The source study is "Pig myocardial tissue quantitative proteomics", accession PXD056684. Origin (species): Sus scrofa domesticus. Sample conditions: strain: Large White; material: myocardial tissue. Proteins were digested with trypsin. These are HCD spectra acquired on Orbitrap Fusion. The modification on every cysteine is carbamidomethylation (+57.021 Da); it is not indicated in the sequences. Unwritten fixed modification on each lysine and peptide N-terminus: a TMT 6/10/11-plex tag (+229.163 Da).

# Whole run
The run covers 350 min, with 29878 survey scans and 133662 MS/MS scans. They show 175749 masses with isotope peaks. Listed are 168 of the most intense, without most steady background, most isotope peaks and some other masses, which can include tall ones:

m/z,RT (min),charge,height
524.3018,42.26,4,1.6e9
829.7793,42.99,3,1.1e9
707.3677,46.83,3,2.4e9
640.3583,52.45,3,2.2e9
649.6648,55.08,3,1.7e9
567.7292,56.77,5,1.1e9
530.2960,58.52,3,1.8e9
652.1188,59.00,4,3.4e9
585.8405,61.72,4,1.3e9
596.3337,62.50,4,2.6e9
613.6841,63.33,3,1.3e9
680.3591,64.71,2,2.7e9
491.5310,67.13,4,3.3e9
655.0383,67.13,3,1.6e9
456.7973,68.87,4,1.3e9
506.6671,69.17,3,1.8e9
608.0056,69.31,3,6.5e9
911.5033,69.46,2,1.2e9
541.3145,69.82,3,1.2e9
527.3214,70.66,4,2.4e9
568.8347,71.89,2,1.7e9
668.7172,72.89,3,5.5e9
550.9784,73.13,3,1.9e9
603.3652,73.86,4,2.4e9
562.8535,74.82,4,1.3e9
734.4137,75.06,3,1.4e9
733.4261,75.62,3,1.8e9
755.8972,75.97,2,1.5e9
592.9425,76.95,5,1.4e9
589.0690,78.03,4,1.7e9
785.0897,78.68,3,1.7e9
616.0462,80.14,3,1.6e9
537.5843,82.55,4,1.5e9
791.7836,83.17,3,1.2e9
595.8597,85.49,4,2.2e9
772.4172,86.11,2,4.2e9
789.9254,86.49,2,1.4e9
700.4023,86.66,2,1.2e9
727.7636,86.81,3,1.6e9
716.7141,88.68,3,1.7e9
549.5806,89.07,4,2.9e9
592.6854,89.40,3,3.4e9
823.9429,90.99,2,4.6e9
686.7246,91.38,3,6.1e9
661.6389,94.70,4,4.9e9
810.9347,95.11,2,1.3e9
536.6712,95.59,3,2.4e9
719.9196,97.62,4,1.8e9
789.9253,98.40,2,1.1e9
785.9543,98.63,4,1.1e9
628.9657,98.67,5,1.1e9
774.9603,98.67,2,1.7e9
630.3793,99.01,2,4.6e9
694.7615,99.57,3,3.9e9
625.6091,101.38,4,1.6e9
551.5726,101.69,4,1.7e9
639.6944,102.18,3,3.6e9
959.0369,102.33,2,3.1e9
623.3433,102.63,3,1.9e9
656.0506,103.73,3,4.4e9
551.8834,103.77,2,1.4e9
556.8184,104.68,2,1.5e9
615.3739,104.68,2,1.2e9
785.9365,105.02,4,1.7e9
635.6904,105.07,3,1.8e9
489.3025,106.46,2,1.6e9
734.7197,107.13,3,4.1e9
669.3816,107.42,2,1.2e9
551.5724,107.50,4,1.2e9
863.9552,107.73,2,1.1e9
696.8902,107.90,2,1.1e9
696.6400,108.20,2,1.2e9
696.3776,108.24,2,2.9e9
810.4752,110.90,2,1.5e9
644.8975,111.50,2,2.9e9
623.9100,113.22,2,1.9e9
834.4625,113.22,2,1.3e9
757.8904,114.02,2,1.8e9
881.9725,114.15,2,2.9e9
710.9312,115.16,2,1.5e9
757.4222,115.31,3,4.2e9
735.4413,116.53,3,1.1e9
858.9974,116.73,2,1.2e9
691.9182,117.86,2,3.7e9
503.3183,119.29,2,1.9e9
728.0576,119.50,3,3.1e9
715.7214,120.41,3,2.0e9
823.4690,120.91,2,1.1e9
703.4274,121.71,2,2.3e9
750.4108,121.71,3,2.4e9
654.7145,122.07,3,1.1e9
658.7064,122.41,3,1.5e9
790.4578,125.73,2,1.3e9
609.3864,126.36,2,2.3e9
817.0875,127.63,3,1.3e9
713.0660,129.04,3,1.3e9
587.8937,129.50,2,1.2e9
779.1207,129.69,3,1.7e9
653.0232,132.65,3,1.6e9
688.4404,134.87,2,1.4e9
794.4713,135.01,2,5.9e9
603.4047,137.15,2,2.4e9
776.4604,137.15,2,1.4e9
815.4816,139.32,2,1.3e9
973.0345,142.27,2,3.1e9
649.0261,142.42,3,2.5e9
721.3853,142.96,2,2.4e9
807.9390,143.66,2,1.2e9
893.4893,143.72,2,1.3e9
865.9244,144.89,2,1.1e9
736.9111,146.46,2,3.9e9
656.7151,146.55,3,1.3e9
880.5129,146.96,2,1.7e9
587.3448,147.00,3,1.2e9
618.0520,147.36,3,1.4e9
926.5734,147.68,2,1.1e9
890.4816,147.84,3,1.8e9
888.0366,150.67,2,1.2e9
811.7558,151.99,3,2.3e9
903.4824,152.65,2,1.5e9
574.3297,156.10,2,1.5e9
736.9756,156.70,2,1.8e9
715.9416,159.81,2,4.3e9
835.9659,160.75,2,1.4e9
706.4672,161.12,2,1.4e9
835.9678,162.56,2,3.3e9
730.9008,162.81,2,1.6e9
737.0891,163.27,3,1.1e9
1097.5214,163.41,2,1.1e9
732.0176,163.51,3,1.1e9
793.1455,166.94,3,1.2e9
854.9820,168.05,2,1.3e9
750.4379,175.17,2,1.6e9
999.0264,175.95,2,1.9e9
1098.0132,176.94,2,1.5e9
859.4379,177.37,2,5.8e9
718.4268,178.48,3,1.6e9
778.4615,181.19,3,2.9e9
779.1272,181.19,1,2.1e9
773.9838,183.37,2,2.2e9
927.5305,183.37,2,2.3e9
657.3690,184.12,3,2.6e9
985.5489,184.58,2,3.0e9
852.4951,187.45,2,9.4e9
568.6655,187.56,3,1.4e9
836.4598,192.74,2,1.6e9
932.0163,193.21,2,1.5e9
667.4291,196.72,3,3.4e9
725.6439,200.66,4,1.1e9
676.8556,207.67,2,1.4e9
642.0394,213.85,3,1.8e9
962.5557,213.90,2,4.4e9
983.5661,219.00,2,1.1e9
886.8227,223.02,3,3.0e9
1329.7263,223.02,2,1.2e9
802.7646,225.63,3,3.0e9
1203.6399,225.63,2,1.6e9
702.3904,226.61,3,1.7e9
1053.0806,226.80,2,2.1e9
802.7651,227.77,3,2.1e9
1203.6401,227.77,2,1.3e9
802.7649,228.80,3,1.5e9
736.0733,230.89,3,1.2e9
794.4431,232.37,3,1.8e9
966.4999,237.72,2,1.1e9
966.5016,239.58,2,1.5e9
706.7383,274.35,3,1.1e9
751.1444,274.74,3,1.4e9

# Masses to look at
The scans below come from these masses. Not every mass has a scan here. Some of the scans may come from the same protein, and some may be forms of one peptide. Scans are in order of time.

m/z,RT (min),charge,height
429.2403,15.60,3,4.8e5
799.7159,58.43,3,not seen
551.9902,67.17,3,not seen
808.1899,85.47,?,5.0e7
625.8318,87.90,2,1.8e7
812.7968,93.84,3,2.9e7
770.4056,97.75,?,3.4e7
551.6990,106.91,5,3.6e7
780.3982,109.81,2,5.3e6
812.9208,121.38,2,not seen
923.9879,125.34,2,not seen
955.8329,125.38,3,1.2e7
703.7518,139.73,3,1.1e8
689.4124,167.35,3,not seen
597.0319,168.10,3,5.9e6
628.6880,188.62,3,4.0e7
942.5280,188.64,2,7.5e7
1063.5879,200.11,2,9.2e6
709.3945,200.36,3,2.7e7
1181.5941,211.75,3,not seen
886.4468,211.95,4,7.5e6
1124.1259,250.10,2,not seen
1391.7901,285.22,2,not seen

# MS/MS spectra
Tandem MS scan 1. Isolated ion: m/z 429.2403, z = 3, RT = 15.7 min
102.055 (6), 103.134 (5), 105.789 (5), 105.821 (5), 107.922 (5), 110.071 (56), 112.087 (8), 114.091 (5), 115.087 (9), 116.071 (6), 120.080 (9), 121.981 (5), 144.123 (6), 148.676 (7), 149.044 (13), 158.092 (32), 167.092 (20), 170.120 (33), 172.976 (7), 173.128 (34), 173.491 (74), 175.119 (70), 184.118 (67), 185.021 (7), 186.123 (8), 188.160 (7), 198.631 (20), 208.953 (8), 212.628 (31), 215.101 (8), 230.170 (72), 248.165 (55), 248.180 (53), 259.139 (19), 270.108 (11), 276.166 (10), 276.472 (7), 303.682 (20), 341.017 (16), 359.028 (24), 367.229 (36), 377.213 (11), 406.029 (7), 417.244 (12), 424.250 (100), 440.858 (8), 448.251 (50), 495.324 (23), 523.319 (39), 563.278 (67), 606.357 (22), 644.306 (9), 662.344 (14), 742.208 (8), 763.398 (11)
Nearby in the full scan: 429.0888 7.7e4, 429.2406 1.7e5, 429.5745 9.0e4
Identified fragments: {"y1+": 175.119, "y2+": 276.166, "y3+": 377.213, "y4+": 448.251, "y5+": 563.278, "y6+": 662.344, "y7+": 763.398, "b1+": 367.229, "b1++": 184.118, "b2+": 424.250, "b2++": 212.628, "b3+": 523.319, "y1-NH3+": 158.092, "y2-NH3+": 259.139, "b4-H2O+": 606.357, "b4-H2O++": 303.682, "a3+": 495.324, "internal VD": 215.101, "imm. H": 110.071, "imm. R-NH3": 112.087, "cleaved tag": 230.170}
First choice: HGVTVDATTR, firm

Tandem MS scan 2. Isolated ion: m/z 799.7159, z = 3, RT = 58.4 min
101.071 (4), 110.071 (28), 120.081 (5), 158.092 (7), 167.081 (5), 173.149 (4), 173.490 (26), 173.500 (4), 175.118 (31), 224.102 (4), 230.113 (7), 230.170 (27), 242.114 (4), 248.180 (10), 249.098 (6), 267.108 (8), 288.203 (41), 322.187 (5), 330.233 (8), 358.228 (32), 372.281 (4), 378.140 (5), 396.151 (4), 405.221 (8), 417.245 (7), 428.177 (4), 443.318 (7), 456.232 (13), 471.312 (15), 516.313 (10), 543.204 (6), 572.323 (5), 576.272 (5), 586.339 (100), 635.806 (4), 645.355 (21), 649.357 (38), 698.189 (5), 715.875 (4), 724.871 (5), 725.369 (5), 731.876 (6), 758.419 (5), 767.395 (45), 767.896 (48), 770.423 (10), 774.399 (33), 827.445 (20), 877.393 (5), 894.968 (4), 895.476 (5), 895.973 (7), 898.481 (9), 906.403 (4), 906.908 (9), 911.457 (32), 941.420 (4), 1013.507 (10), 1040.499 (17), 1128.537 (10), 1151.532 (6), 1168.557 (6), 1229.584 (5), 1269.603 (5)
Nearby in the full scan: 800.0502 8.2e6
Identified fragments: {"y1+": 175.118, "y2+": 288.203, "y3+": 417.245, "y4+": 516.313, "y5+": 645.355, "y6+": 774.399, "y7+": 911.457, "y7++": 456.232, "y8+": 1040.499, "y9+": 1168.557, "y10+": 1269.603, "y16++": 906.403, "b1+": 358.228, "b2+": 471.312, "b3+": 586.339, "b5+": 770.423, "b6+": 827.445, "b7+": 898.481, "b8+": 1013.507, "b9+": 1128.537, "b10+": 1229.584, "b15++": 941.420, "y1-NH3+": 158.092, "y9-NH3+": 1151.532, "y9-NH3++": 576.272, "a1+": 330.233, "a2+": 443.318, "internal PSG-H2O": 224.102, "internal TQ": 230.113, "internal PSG": 242.114, "internal EH-H2O": 249.098, "internal EH": 267.108, "internal EHE-H2O": 378.140, "internal EHE": 396.151, "internal PSGAD": 428.177, "internal PSGADD": 543.204, "imm. Q": 101.071, "imm. H": 110.071, "cleaved tag": 230.170}
First choice: QIDPSGADDTQEHEEVELR, firm

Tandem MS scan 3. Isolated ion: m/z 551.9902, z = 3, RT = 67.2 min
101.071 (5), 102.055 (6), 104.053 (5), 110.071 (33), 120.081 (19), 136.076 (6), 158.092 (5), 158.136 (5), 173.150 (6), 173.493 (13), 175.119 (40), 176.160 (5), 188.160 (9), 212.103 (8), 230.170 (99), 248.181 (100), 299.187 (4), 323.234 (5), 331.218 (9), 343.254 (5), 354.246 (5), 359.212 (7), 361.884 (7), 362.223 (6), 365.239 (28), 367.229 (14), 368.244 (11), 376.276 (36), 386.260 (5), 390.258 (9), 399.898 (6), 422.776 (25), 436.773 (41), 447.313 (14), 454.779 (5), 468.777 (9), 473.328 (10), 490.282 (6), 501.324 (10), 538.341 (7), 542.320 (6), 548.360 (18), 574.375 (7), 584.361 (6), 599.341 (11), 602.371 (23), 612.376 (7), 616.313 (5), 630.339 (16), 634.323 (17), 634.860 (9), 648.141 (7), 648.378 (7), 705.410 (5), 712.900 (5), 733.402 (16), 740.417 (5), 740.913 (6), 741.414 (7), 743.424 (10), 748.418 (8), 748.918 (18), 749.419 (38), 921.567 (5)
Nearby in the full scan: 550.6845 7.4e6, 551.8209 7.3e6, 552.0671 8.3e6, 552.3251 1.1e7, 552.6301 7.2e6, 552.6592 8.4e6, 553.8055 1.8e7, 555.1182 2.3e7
Identified fragments: {"y1+": 175.119, "y3++": 323.234, "y5+": 921.567, "y9++": 648.378, "b1+": 359.212, "b4+": 634.323, "y1-NH3+": 158.092, "b4-H2O+": 616.313, "a1+": 331.218, "imm. E": 102.055, "imm. F": 120.081, "cleaved tag": 230.170}
First choice: ESSTVFELKR, firm

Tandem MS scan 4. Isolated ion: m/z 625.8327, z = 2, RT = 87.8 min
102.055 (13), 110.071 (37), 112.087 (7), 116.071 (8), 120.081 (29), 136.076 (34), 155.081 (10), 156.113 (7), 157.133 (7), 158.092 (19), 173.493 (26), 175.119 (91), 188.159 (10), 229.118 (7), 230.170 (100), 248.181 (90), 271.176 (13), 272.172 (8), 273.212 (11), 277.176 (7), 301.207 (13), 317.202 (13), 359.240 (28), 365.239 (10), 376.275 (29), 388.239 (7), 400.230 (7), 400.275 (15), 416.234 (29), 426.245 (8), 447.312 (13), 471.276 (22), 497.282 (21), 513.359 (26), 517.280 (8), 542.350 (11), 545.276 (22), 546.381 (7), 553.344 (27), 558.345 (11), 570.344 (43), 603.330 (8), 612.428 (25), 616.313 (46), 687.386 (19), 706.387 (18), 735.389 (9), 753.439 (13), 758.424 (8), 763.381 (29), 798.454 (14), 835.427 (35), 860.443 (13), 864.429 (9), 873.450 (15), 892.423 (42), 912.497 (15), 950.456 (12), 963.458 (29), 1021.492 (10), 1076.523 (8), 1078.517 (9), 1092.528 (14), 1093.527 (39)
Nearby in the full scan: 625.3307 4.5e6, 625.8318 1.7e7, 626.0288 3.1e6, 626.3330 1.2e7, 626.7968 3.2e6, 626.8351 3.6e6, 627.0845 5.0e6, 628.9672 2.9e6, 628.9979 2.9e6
Identified fragments: {"y1+": 175.119, "y3+": 359.240, "y6+": 706.387, "y7+": 835.427, "y8+": 950.456, "b1+": 301.207, "b2+": 416.234, "b3+": 545.276, "b4+": 616.313, "b5+": 763.381, "b6+": 892.423, "b7+": 963.458, "y1-NH3+": 158.092, "y2-NH3+": 271.176, "a1+": 273.212, "a2+": 388.239, "a3+": 517.280, "a5+": 735.389, "a6+": 864.429, "imm. E": 102.055, "imm. R-NH3": 112.087, "imm. F": 120.081, "cleaved tag": 230.170}
First choice: ADEAFEALR, firm

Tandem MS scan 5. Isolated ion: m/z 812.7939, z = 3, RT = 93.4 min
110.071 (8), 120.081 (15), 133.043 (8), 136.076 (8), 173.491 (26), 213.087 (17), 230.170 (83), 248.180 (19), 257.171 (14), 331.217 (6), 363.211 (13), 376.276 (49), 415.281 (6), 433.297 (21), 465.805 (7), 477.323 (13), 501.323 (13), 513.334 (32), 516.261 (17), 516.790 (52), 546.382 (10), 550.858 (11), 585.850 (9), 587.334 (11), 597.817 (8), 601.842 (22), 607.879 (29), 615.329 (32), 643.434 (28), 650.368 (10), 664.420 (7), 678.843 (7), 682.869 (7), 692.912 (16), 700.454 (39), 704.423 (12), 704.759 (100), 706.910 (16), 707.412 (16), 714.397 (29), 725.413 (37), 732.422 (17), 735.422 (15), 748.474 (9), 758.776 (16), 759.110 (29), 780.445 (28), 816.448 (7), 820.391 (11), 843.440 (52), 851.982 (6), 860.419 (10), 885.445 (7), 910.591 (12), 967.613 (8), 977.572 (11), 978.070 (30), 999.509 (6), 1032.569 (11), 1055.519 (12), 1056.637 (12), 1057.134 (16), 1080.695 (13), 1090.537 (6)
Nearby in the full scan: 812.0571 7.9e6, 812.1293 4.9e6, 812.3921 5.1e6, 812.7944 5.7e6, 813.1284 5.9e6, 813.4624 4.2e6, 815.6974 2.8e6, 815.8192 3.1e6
Identified fragments: no ion series assigned
First choice: none found
A peptide near this m/z would explain some peaks: DGNVVEPDMSAGFCPDHK/3 at m/z 811.72, with y1+ 376.276, y2+ 513.334, b3+ 516.261, b4+ 615.329, b5+ 714.397, y4+ 725.413, b6+ 843.440, y5+ 885.445, b8+ 1055.519

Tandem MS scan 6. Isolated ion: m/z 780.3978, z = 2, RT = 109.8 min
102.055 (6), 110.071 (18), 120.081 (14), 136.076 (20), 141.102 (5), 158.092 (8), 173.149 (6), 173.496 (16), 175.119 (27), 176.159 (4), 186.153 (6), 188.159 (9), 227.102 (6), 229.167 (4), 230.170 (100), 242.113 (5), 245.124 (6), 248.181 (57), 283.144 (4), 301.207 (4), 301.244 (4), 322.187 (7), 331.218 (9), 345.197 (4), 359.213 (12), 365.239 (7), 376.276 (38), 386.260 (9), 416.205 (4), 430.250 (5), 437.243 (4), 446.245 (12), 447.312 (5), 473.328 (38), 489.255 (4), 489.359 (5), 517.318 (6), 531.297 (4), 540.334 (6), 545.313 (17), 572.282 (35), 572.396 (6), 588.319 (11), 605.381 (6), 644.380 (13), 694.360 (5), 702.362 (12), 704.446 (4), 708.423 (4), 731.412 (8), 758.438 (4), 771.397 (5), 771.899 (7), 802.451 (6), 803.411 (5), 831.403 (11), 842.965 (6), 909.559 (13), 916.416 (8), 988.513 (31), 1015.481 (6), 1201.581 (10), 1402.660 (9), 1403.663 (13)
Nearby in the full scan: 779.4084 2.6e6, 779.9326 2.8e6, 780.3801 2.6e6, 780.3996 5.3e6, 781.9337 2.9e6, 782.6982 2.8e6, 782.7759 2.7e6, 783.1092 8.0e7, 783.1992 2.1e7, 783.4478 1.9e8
Identified fragments: {"y1+": 175.119, "y4+": 572.282, "y8+": 916.416, "y9+": 1015.481, "y11+": 1201.581, "b1+": 359.213, "b2+": 446.245, "b3+": 545.313, "b4+": 644.380, "b5+": 731.412, "b6+": 802.451, "b8+": 988.513, "y1-NH3+": 158.092, "y2-NH3+": 245.124, "a1+": 331.218, "a3+": 517.318, "precursor-H2O++": 771.397, "imm. E": 102.055, "imm. F": 120.081, "imm. Y": 136.076, "cleaved tag": 230.170, "precursor-H2O++ M+1": 771.899}
First choice: ESVVSAADYFSR, firm

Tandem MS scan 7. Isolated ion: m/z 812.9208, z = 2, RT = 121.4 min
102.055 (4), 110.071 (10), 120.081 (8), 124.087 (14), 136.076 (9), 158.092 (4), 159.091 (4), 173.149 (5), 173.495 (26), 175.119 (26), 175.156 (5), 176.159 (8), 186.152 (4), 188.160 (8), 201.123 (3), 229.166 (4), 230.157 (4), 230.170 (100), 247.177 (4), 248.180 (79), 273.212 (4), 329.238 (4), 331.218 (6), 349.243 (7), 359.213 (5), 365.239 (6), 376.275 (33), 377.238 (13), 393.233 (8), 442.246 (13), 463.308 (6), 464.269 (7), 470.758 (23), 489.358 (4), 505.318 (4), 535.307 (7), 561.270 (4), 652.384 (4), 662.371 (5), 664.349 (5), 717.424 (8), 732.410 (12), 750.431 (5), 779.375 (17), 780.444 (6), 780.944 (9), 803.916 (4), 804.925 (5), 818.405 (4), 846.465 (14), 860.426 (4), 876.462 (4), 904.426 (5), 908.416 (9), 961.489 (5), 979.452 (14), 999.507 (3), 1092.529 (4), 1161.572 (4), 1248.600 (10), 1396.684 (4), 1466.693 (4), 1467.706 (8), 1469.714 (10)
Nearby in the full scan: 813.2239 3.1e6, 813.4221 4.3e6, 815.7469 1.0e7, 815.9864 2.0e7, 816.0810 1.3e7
Identified fragments: {"y1+": 175.119, "y7+": 717.424, "y7++": 359.213, "y8+": 846.465, "y9+": 961.489, "y11+": 1161.572, "y12+": 1248.600, "b1+": 377.238, "b2+": 464.269, "b3+": 535.307, "b4+": 664.349, "b5+": 779.375, "b6+": 908.416, "b7+": 979.452, "b8+": 1092.529, "y1-NH3+": 158.092, "a1+": 349.243, "precursor-H2O++": 803.916, "imm. E": 102.055, "imm. F": 120.081, "cleaved tag": 230.170}
First choice: FSAEDEALSSIAR, firm

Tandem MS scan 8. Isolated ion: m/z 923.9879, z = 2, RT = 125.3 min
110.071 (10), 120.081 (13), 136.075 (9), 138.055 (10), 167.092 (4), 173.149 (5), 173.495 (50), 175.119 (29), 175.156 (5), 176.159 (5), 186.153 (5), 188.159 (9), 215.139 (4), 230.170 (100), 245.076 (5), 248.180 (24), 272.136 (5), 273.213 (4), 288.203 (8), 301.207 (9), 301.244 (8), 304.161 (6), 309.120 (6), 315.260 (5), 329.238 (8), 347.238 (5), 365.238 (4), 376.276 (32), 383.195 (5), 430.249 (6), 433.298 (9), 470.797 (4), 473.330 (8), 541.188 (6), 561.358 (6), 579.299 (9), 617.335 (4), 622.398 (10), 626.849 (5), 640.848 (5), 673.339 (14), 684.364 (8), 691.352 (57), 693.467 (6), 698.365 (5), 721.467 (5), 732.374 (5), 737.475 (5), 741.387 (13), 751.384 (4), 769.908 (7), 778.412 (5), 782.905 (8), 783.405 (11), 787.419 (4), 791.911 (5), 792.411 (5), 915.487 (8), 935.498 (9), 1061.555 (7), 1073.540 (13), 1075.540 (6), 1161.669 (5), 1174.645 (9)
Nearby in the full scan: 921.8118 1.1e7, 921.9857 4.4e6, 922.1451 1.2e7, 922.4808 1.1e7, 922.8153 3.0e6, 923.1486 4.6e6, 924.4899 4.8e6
Identified fragments: {"y1+": 175.119, "y5+": 617.335, "y9+": 1061.555, "y10+": 1174.645, "b1+": 301.207, "b2+": 430.249, "b4+": 673.339, "y2-NH3+": 272.136, "a1+": 273.213, "cleaved tag": 230.170}
First choice: AEQDITTLEQSINR, good

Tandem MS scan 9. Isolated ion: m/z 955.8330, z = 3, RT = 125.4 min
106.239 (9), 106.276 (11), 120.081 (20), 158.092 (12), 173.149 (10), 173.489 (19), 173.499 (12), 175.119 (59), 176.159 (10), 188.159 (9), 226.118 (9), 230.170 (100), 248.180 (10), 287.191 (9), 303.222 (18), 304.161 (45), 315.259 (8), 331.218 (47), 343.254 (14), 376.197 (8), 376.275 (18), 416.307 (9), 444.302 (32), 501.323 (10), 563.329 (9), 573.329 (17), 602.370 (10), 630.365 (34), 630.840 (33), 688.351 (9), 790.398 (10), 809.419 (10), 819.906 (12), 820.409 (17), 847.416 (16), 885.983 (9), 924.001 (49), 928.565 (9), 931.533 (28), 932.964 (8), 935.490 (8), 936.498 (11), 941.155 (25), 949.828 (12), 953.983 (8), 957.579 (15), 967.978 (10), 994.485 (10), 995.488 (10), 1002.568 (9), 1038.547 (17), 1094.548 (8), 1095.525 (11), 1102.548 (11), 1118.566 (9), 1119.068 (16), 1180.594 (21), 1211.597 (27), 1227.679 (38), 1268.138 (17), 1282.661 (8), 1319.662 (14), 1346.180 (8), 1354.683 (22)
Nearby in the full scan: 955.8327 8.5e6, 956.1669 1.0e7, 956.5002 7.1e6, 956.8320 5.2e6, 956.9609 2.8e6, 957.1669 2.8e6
Identified fragments: {"y1+": 175.119, "y5+": 563.329, "y9+": 931.533, "y10+": 1002.568, "y12+": 1227.679, "y17++": 885.983, "y18++": 936.498, "y20++": 1038.547, "y21++": 1118.566, "y23++": 1211.597, "y24++": 1268.138, "b1+": 331.218, "b2+": 444.302, "b3+": 501.323, "b4+": 630.365, "b5+": 790.398, "b6+": 847.416, "b7+": 994.485, "b8+": 1095.525, "b13++": 819.906, "b16++": 967.978, "b19++": 1102.548, "b21++": 1180.594, "b24++": 1346.180, "y1-NH3+": 158.092, "y3-NH3+": 376.197, "a1+": 303.222, "a2+": 416.307, "a4+": 602.370, "precursor-H2O+++": 949.828, "internal PQ": 226.118, "imm. F": 120.081, "cleaved tag": 230.170, "b13++ M+1": 820.409, "b7+ M+1": 995.488, "y21++ M+1": 1119.068}
First choice: TLGECGFTSQTARPQAPATVGLAFR, firm

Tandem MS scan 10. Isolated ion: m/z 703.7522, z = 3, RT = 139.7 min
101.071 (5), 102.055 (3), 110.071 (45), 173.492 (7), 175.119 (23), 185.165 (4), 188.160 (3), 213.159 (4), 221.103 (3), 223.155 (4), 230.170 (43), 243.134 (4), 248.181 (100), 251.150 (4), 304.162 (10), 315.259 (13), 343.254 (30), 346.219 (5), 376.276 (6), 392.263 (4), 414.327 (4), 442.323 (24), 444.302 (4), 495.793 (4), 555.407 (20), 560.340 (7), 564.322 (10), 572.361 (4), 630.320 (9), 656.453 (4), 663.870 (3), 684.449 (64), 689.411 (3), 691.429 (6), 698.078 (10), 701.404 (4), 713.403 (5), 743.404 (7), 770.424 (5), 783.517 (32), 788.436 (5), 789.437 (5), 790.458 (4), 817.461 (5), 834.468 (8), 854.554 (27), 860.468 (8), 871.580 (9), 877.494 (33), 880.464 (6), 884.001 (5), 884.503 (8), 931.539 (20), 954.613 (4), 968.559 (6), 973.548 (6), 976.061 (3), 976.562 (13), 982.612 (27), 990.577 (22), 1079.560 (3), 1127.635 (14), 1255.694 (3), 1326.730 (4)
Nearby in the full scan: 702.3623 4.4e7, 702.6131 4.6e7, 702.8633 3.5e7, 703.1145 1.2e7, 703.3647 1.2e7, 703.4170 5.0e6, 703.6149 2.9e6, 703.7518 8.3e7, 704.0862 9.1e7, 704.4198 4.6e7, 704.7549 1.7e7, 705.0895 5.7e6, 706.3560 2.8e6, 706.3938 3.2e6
Identified fragments: {"y1+": 175.119, "y2+": 304.162, "y8+": 1255.694, "y12++": 834.468, "y13++": 884.001, "b1+": 343.254, "b2+": 442.323, "b6+": 854.554, "a1+": 315.259, "a2+": 414.327, "precursor-NH3+++": 698.078, "imm. E": 102.055, "cleaved tag": 230.170, "y13++ M+1": 884.503}
First choice: IVEGILKRPPDEQ[+0.9840]R, tentative

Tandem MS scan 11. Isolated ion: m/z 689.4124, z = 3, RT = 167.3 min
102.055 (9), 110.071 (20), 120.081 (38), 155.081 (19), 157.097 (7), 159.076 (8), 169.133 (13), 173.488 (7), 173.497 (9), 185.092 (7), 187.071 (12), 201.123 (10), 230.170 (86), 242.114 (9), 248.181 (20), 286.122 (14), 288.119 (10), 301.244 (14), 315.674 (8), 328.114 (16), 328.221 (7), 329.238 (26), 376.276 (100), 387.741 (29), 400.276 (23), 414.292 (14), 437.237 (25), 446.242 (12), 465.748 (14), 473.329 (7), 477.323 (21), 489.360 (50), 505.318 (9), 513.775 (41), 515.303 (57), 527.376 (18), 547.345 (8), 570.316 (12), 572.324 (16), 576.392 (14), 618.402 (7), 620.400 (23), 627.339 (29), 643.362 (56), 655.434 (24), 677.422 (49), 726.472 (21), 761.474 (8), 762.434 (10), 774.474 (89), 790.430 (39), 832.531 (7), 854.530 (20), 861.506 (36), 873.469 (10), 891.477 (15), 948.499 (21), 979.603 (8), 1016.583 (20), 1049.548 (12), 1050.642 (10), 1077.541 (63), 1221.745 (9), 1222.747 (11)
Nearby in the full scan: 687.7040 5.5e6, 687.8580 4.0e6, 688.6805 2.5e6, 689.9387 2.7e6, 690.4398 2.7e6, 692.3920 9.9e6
Identified fragments: {"y1+": 376.276, "y2+": 477.323, "y3+": 576.392, "y7+": 1016.583, "b2+": 414.292, "b3+": 527.376, "b4+": 655.434, "b5+": 726.472, "b6+": 854.530, "b8+": 1050.642, "cleaved tag": 230.170}
First choice: LALQAQPVPDDLVTK, firm
Further peaks fit a co-eluting peptide: VAFTLLEK/2 at m/z 689.94, with b2+ 400.276, y2+ 505.318, b3+ 547.345, y3+ 618.402, b5+ 761.474, y5+ 832.531, y6+ 979.603

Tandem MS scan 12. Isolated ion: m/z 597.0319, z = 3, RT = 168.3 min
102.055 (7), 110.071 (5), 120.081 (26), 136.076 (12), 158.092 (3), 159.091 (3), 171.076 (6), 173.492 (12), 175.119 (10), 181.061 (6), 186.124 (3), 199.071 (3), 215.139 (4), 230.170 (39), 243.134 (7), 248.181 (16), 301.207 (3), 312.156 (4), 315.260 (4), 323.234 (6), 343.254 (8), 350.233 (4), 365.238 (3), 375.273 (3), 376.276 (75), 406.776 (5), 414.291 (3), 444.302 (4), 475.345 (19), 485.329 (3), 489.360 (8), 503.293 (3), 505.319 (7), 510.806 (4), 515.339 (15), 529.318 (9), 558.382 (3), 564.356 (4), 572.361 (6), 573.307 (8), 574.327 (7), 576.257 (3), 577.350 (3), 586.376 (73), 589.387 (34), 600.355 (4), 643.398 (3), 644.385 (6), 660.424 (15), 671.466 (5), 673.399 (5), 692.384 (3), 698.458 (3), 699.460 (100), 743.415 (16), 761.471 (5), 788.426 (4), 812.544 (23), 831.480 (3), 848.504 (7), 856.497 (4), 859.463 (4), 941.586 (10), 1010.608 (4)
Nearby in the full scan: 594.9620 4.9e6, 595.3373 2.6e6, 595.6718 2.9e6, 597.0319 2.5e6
Identified fragments: {"y1+": 376.276, "y2+": 475.345, "y3+": 589.387, "y4+": 660.424, "y5+": 761.471, "y6+": 848.504, "y11++": 673.399, "b1+": 343.254, "b2+": 444.302, "b3+": 515.339, "b4+": 586.376, "b5+": 699.460, "b6+": 812.544, "b7+": 941.586, "y3-NH3+": 572.361, "y4-NH3+": 643.398, "y6-NH3+": 831.480, "b8-H2O+": 1010.608, "a1+": 315.260, "a4+": 558.382, "a5+": 671.466, "internal LE-CO": 215.139, "internal LE": 243.134, "imm. E": 102.055, "cleaved tag": 230.170}
First choice: LTAALLESTANVK, firm

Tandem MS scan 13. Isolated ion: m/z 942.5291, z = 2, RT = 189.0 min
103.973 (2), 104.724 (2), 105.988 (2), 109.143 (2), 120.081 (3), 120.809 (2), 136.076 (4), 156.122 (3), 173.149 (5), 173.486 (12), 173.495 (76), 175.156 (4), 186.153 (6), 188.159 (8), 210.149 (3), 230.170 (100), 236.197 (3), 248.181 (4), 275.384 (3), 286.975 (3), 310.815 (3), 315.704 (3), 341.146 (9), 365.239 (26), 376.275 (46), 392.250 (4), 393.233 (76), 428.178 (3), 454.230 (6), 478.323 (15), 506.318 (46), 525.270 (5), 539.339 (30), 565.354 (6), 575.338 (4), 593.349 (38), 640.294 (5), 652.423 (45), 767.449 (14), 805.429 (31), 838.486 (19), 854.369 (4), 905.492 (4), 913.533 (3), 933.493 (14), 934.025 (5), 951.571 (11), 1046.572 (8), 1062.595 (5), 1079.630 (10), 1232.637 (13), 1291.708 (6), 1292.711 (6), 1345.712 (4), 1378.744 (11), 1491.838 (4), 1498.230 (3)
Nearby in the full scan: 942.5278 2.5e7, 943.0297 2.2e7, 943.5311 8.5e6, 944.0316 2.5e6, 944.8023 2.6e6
Identified fragments: {"y1+": 376.275, "y2+": 539.339, "y3+": 652.423, "y4+": 767.449, "y5+": 838.486, "y6+": 951.571, "y7+": 1079.630, "y9+": 1291.708, "y10+": 1378.744, "y11+": 1491.838, "b1+": 393.233, "b2+": 506.318, "b3+": 593.349, "b5+": 805.429, "b6+": 933.493, "b7+": 1046.572, "b9+": 1232.637, "b10+": 1345.712, "y7-NH3+": 1062.595, "b3-H2O+": 575.338, "a1+": 365.239, "a2+": 478.323, "a3+": 565.354, "a6+": 905.492, "precursor-NH3++": 934.025, "internal PDQ": 341.146, "internal SPDQ": 428.178, "internal PDQL": 454.230, "internal PDQLA": 525.270, "internal PDQLAD": 640.294, "imm. Y": 136.076, "cleaved tag": 230.170, "y9+ M+1": 1292.711}
First choice: YISPDQLADLYK, firm

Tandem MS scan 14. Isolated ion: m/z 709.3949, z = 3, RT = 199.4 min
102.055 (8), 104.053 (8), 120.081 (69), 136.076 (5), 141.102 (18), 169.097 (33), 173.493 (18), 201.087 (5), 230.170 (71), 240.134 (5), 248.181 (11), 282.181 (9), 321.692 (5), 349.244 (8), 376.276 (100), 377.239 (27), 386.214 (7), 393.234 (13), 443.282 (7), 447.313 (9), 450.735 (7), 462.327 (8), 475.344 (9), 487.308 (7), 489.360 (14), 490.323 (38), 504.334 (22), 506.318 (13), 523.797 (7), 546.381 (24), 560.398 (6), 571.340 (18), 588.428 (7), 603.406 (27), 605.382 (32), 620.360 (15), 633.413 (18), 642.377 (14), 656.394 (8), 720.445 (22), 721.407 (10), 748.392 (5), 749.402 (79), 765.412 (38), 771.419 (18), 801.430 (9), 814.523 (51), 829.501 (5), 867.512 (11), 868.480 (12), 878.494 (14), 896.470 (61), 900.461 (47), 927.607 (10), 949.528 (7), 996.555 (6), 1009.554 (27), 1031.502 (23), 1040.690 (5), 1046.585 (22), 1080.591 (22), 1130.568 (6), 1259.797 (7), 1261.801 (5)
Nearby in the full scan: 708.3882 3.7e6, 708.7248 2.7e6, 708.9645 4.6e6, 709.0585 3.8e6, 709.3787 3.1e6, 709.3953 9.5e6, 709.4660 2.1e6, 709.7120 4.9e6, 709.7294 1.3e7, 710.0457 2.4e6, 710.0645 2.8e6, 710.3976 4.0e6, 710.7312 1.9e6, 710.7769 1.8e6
Identified fragments: {"y1+": 376.276, "y2+": 504.334, "y3+": 605.382, "y4+": 765.412, "y5+": 878.494, "y6+": 949.528, "y7+": 1046.585, "y7++": 523.797, "b1+": 393.234, "b2+": 506.318, "b3+": 620.360, "b4+": 749.402, "b5+": 896.470, "b6+": 1009.554, "b7+": 1080.591, "y2-NH3+": 487.308, "y4-NH3+": 748.392, "a4+": 721.407, "a5+": 868.480, "internal AP-CO": 141.102, "internal AP": 169.097, "internal APA": 240.134, "internal LAP": 282.181, "imm. E": 102.055, "imm. F": 120.081, "imm. Y": 136.076, "cleaved tag": 230.170}
First choice: YINEFLAPALCTQK, firm
Further peaks fit a co-eluting peptide: NVQAEEMVEFSSGLK/3 at m/z 709.38, with b2+ 443.282, y2+ 489.360, y3+ 546.381, b3+ 571.340, y4+ 633.413, b4+ 642.377, y5+ 720.445, b5+ 771.419, y6+ 867.512, b6+ 900.461, y7+ 996.555, b7+ 1031.502, b8+ 1130.568

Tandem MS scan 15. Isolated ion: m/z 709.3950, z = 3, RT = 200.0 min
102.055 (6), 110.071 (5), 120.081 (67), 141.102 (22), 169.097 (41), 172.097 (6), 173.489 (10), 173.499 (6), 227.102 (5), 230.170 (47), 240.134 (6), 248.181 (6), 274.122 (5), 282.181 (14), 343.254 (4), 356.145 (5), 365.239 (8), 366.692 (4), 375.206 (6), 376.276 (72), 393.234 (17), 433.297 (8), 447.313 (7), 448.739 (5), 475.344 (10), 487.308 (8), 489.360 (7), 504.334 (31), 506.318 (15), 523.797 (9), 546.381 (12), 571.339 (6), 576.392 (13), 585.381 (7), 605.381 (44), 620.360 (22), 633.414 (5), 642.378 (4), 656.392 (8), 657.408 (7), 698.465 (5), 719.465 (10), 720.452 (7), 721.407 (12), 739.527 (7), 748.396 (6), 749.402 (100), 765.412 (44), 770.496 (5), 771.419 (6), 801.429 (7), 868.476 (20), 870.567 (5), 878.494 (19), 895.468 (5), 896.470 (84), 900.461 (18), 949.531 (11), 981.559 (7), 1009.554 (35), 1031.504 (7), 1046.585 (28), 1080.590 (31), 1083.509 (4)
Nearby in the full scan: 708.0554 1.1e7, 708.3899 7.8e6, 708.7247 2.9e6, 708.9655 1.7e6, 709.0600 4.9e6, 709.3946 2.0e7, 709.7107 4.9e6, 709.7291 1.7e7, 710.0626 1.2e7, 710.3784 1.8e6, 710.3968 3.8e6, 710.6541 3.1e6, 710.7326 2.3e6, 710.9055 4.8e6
Same precursor as scan 14. Shared peaks include that scan's y1+, y2+, y3+, y4+, y5+, y6+, y7+ and y7++.
Identified fragments: {"y1+": 376.276, "y2+": 504.334, "y3+": 605.381, "y4+": 765.412, "y5+": 878.494, "y6+": 949.531, "y7+": 1046.585, "y7++": 523.797, "b1+": 393.234, "b2+": 506.318, "b3+": 620.360, "b4+": 749.402, "b5+": 896.470, "b6+": 1009.554, "b7+": 1080.590, "y2-NH3+": 487.308, "a1+": 365.239, "a4+": 721.407, "a5+": 868.476, "a6+": 981.559, "internal AP-CO": 141.102, "internal AP": 169.097, "internal APA": 240.134, "internal LC": 274.122, "internal LAP": 282.181, "imm. E": 102.055, "imm. F": 120.081, "cleaved tag": 230.170}
First choice: YINEFLAPALCTQK, firm

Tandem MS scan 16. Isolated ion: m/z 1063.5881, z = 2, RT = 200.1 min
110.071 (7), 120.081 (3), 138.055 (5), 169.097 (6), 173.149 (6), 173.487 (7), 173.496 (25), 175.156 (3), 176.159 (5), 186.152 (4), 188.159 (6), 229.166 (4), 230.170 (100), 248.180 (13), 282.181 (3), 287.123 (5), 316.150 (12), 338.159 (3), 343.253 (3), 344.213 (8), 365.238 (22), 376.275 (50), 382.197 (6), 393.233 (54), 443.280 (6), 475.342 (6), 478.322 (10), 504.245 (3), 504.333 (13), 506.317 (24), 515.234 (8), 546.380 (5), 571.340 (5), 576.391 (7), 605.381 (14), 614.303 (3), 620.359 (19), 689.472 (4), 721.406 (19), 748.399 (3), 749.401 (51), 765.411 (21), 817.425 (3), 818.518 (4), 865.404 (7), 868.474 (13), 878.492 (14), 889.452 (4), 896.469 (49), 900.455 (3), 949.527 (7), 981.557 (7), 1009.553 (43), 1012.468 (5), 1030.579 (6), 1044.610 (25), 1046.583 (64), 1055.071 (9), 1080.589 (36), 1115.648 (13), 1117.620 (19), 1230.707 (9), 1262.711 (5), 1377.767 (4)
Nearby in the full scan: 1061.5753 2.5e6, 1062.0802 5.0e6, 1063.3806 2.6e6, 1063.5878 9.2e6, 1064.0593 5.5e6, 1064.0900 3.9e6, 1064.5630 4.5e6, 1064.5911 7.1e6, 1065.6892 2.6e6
The same neutral mass as scan 14, at another charge. Recurring here: scan 14's b7+, y1+, y2+, y3+, y4+, y5+, y6+ and y7+.
Identified fragments: {"y1+": 376.275, "y2+": 504.333, "y3+": 605.381, "y4+": 765.411, "y5+": 878.492, "y6+": 949.527, "y7+": 1046.583, "y8+": 1117.620, "y9+": 1230.707, "y10+": 1377.767, "b1+": 393.233, "b2+": 506.317, "b3+": 620.359, "b4+": 749.401, "b5+": 896.469, "b6+": 1009.553, "b7+": 1080.589, "a1+": 365.238, "a2+": 478.322, "a4+": 721.406, "a5+": 868.474, "a6+": 981.557, "precursor-NH3++": 1055.071, "internal AP": 169.097, "internal LAP": 282.181, "internal INEF": 504.245, "imm. F": 120.081, "cleaved tag": 230.170}
First choice: YINEFLAPALCTQK, firm

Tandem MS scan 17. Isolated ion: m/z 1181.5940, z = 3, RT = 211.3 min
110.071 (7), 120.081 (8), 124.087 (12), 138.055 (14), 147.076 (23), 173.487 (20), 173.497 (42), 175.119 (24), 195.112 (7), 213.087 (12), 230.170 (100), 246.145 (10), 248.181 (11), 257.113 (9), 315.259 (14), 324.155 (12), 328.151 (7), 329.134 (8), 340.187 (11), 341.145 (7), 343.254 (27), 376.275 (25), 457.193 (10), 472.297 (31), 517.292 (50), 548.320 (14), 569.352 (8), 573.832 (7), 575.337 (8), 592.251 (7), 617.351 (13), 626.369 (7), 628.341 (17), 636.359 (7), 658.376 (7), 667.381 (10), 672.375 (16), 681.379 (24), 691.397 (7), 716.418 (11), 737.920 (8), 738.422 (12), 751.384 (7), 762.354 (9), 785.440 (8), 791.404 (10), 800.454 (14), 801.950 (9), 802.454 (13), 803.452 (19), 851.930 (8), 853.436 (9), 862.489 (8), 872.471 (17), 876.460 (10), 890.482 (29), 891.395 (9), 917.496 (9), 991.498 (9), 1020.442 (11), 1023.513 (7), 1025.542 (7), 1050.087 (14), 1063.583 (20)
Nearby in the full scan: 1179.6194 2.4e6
Identified fragments: {"y1+": 147.076, "y2+": 246.145, "b1+": 343.254, "b2+": 472.297, "b3+": 569.352, "b4+": 716.418, "b5+": 803.452, "b6+": 890.482, "b15++": 1063.583, "b5-H2O+": 785.440, "b6-H2O+": 872.471, "a1+": 315.259, "a6+": 862.489, "internal PPE": 324.155, "internal PEL": 340.187, "internal PQD": 341.145, "internal PDVMK": 800.454, "imm. F": 120.081, "cleaved tag": 230.170}
First choice: IEPFSSPPELPDVMKPQDSGSSANEQAVQ, good

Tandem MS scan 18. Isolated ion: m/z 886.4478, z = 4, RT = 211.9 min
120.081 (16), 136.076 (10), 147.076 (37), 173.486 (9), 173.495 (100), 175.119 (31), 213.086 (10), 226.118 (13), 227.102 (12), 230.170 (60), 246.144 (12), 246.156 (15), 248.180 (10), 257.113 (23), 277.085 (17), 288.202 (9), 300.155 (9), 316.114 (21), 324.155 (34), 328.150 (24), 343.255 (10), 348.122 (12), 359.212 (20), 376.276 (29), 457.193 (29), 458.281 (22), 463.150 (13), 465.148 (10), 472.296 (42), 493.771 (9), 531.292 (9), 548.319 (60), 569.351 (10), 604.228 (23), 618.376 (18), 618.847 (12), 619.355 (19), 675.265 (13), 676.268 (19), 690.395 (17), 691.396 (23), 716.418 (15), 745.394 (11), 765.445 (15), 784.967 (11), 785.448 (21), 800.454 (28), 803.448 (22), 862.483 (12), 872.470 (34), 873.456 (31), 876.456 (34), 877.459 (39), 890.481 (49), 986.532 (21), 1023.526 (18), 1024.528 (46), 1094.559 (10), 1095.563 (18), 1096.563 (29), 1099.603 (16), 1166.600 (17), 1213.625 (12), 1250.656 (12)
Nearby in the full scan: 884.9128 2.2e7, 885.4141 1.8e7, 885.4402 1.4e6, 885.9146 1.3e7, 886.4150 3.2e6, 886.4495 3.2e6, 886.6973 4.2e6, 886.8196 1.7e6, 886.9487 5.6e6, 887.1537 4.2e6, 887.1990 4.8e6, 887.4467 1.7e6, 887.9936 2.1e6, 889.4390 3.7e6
Same neutral mass as scan 17, in a different charge state. The peaks in common include that scan's b1+, b2+, b3+, b4+, b5+, b6+, y1+ and y2+.
Identified fragments: {"y1+": 147.076, "y2+": 246.144, "b1+": 343.255, "b2+": 472.296, "b3+": 569.351, "b4+": 716.418, "b5+": 803.448, "b6+": 890.481, "b9+": 1213.625, "y3-NH3+": 300.155, "b6-H2O+": 872.470, "a6+": 862.483, "internal PPE": 324.155, "internal PDVMK": 800.454, "imm. F": 120.081, "cleaved tag": 230.170}
First choice: IEPFSSPPELPDVMKPQDSGSSANEQAVQ, good

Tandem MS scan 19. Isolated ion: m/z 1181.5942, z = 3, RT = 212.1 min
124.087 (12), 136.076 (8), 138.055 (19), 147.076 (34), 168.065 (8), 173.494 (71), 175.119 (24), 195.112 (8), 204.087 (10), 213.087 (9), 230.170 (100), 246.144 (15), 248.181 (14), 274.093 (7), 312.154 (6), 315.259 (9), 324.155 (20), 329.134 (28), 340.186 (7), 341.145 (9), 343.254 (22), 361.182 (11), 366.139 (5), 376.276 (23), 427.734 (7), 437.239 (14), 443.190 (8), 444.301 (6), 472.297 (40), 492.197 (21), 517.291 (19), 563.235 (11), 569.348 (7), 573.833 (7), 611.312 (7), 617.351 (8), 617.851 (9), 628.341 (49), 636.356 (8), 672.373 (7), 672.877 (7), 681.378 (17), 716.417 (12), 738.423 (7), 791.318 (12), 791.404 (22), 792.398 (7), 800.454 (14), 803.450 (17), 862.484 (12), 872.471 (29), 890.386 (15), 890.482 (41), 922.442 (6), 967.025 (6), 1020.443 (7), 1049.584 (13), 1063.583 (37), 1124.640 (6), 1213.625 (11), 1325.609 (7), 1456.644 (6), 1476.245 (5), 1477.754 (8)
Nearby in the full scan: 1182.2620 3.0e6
Same precursor as scan 17. Shared peaks include that scan's b2+, b3+, b4+, b5+, b6+, b15++, y1+ and y2+.
Identified fragments: {"y1+": 147.076, "y2+": 246.144, "b1+": 343.254, "b2+": 472.297, "b3+": 569.348, "b4+": 716.417, "b5+": 803.450, "b6+": 890.482, "b9+": 1213.625, "b15++": 1063.583, "b6-H2O+": 872.471, "b24-H2O++": 1476.245, "a1+": 315.259, "a2+": 444.301, "a6+": 862.484, "internal PDV": 312.154, "internal PPE": 324.155, "internal PEL": 340.186, "internal PQD": 341.145, "internal PPEL": 437.239, "internal ANEQ": 443.190, "internal PDVMK": 800.454, "cleaved tag": 230.170}
First choice: IEPFSSPPELPDVMKPQDSGSSANEQAVQ, good

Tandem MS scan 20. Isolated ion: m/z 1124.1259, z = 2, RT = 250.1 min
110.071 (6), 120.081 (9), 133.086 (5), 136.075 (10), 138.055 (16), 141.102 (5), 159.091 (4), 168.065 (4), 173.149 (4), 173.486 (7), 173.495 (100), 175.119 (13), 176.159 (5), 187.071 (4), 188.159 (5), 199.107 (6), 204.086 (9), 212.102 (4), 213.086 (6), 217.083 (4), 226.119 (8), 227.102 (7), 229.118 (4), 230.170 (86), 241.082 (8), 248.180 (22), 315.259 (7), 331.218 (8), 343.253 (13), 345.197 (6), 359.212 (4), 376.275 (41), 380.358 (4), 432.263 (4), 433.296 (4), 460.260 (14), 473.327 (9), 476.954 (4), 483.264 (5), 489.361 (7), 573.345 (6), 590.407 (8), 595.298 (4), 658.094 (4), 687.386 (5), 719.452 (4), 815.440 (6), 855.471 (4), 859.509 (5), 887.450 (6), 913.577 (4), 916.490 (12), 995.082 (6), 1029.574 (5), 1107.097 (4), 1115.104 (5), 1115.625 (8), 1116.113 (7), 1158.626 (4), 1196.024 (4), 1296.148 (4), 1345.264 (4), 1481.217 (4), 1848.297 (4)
Identified fragments: {"y1+": 376.275, "y2+": 489.361, "y3+": 590.407, "y4+": 719.452, "b1+": 331.218, "b2+": 460.260, "b3+": 573.345, "b4+": 687.386, "b5+": 815.440, "b6+": 916.490, "b7+": 1029.574, "a2+": 432.263, "precursor-NH3++": 1115.625, "cleaved tag": 230.170}
First choice: TELNQTIQELEETLK, firm

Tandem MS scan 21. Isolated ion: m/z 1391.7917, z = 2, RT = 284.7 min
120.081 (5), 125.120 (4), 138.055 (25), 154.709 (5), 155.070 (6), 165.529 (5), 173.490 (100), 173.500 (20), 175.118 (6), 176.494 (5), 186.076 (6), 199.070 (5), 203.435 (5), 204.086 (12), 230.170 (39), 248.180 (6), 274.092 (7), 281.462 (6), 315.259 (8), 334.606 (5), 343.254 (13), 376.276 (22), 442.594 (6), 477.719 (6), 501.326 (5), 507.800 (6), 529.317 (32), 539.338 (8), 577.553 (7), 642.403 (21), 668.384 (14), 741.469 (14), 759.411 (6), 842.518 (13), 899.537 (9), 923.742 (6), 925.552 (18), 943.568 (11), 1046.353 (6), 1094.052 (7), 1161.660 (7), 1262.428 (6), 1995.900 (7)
Identified fragments: no ion series assigned
First choice: no reliable match
A peptide near this m/z would explain some peaks: LGEIVTTIPTIGFNVETVEYK/2 at m/z 1391.29, with y1+ 376.276, b3+ 529.317, y2+ 539.338, b4+ 642.403, y3+ 668.384, b5+ 741.469, b6+ 842.518, b7+ 943.568

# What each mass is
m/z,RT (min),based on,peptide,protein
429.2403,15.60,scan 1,HGVTVDATTR,Ankyrin-1 (A0A8D1ILY2)
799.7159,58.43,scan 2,QIDPSGADDTQEHEEVELR,Ankyrin-1 (A0A8D1ILY2)
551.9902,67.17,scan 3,ESSTVFELKR,Elongin-B (A0A8D1YA43)
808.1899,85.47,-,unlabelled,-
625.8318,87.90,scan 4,ADEAFEALR,Elongin-B (A0A8D1YA43)
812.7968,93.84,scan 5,unlabelled,-
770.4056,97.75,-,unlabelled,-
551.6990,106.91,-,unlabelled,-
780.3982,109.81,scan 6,ESVVSAADYFSR,LRRFIP2
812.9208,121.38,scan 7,FSAEDEALSSIAR,LRRFIP2
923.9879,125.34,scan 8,AEQDITTLEQSINR,LRRFIP2
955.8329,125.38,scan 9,TLGECGFTSQTARPQAPATVGLAFR,Elongin-B (A0A8D1YA43)
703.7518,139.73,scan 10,IVEGILKRPPDEQ[+0.9840]R (uncertain),"Elongin-B (A0A8D1YA43), if the peptide is right"
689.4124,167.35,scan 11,LALQAQPVPDDLVTK,Ankyrin-1 (A0A8D1ILY2)
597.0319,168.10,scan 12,LTAALLESTANVK,HOMER1
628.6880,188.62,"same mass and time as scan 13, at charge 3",YISPDQLADLYK,phosphopyruvate hydratase (A0A4X1W8R1)
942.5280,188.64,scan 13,YISPDQLADLYK,phosphopyruvate hydratase (A0A4X1W8R1)
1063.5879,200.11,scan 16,YINEFLAPALCTQK,phosphopyruvate hydratase (A0A4X1W8R1)
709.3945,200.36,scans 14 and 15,YINEFLAPALCTQK,phosphopyruvate hydratase (A0A4X1W8R1)
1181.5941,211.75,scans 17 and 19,IEPFSSPPELPDVMKPQDSGSSANEQAVQ,Elongin-B (A0A8D1YA43)
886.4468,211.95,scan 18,IEPFSSPPELPDVMKPQDSGSSANEQAVQ,Elongin-B (A0A8D1YA43)
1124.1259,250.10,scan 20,TELNQTIQELEETLK,HOMER1
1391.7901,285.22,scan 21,unlabelled,-

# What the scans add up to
- Scans 1, 2 and 11: 3 peptides of Ankyrin-1 (A0A8D1ILY2). These scans cover residues 723-732, 1146-1160 and 1845-1863 of its 1891 residues.
- Scans 3, 4, 9, 17, 18 and 19: 4 peptides of Elongin-B (A0A8D1YA43). These scans cover residues 130-139 and 166-228 of its 228 residues. Scan 10 may belong here too.
- Scans 6, 7 and 8: 3 peptides of Leucine-rich repeat flightless-interacting protein 2 (LRRFIP2, A0A8D0WKQ7). These scans cover residues 17-29, 282-293 and 663-676 of its 744 residues.
- Scans 12 and 20: 2 peptides of Homer protein homolog 1 (HOMER1, A0A8D1RL89). These scans cover residues 232-244 and 282-296 of its 389 residues.
- Scans 13, 14, 15 and 16: 2 peptides of phosphopyruvate hydratase (A0A4X1W8R1). These scans cover residues 223-236 and 425-436 of its 589 residues.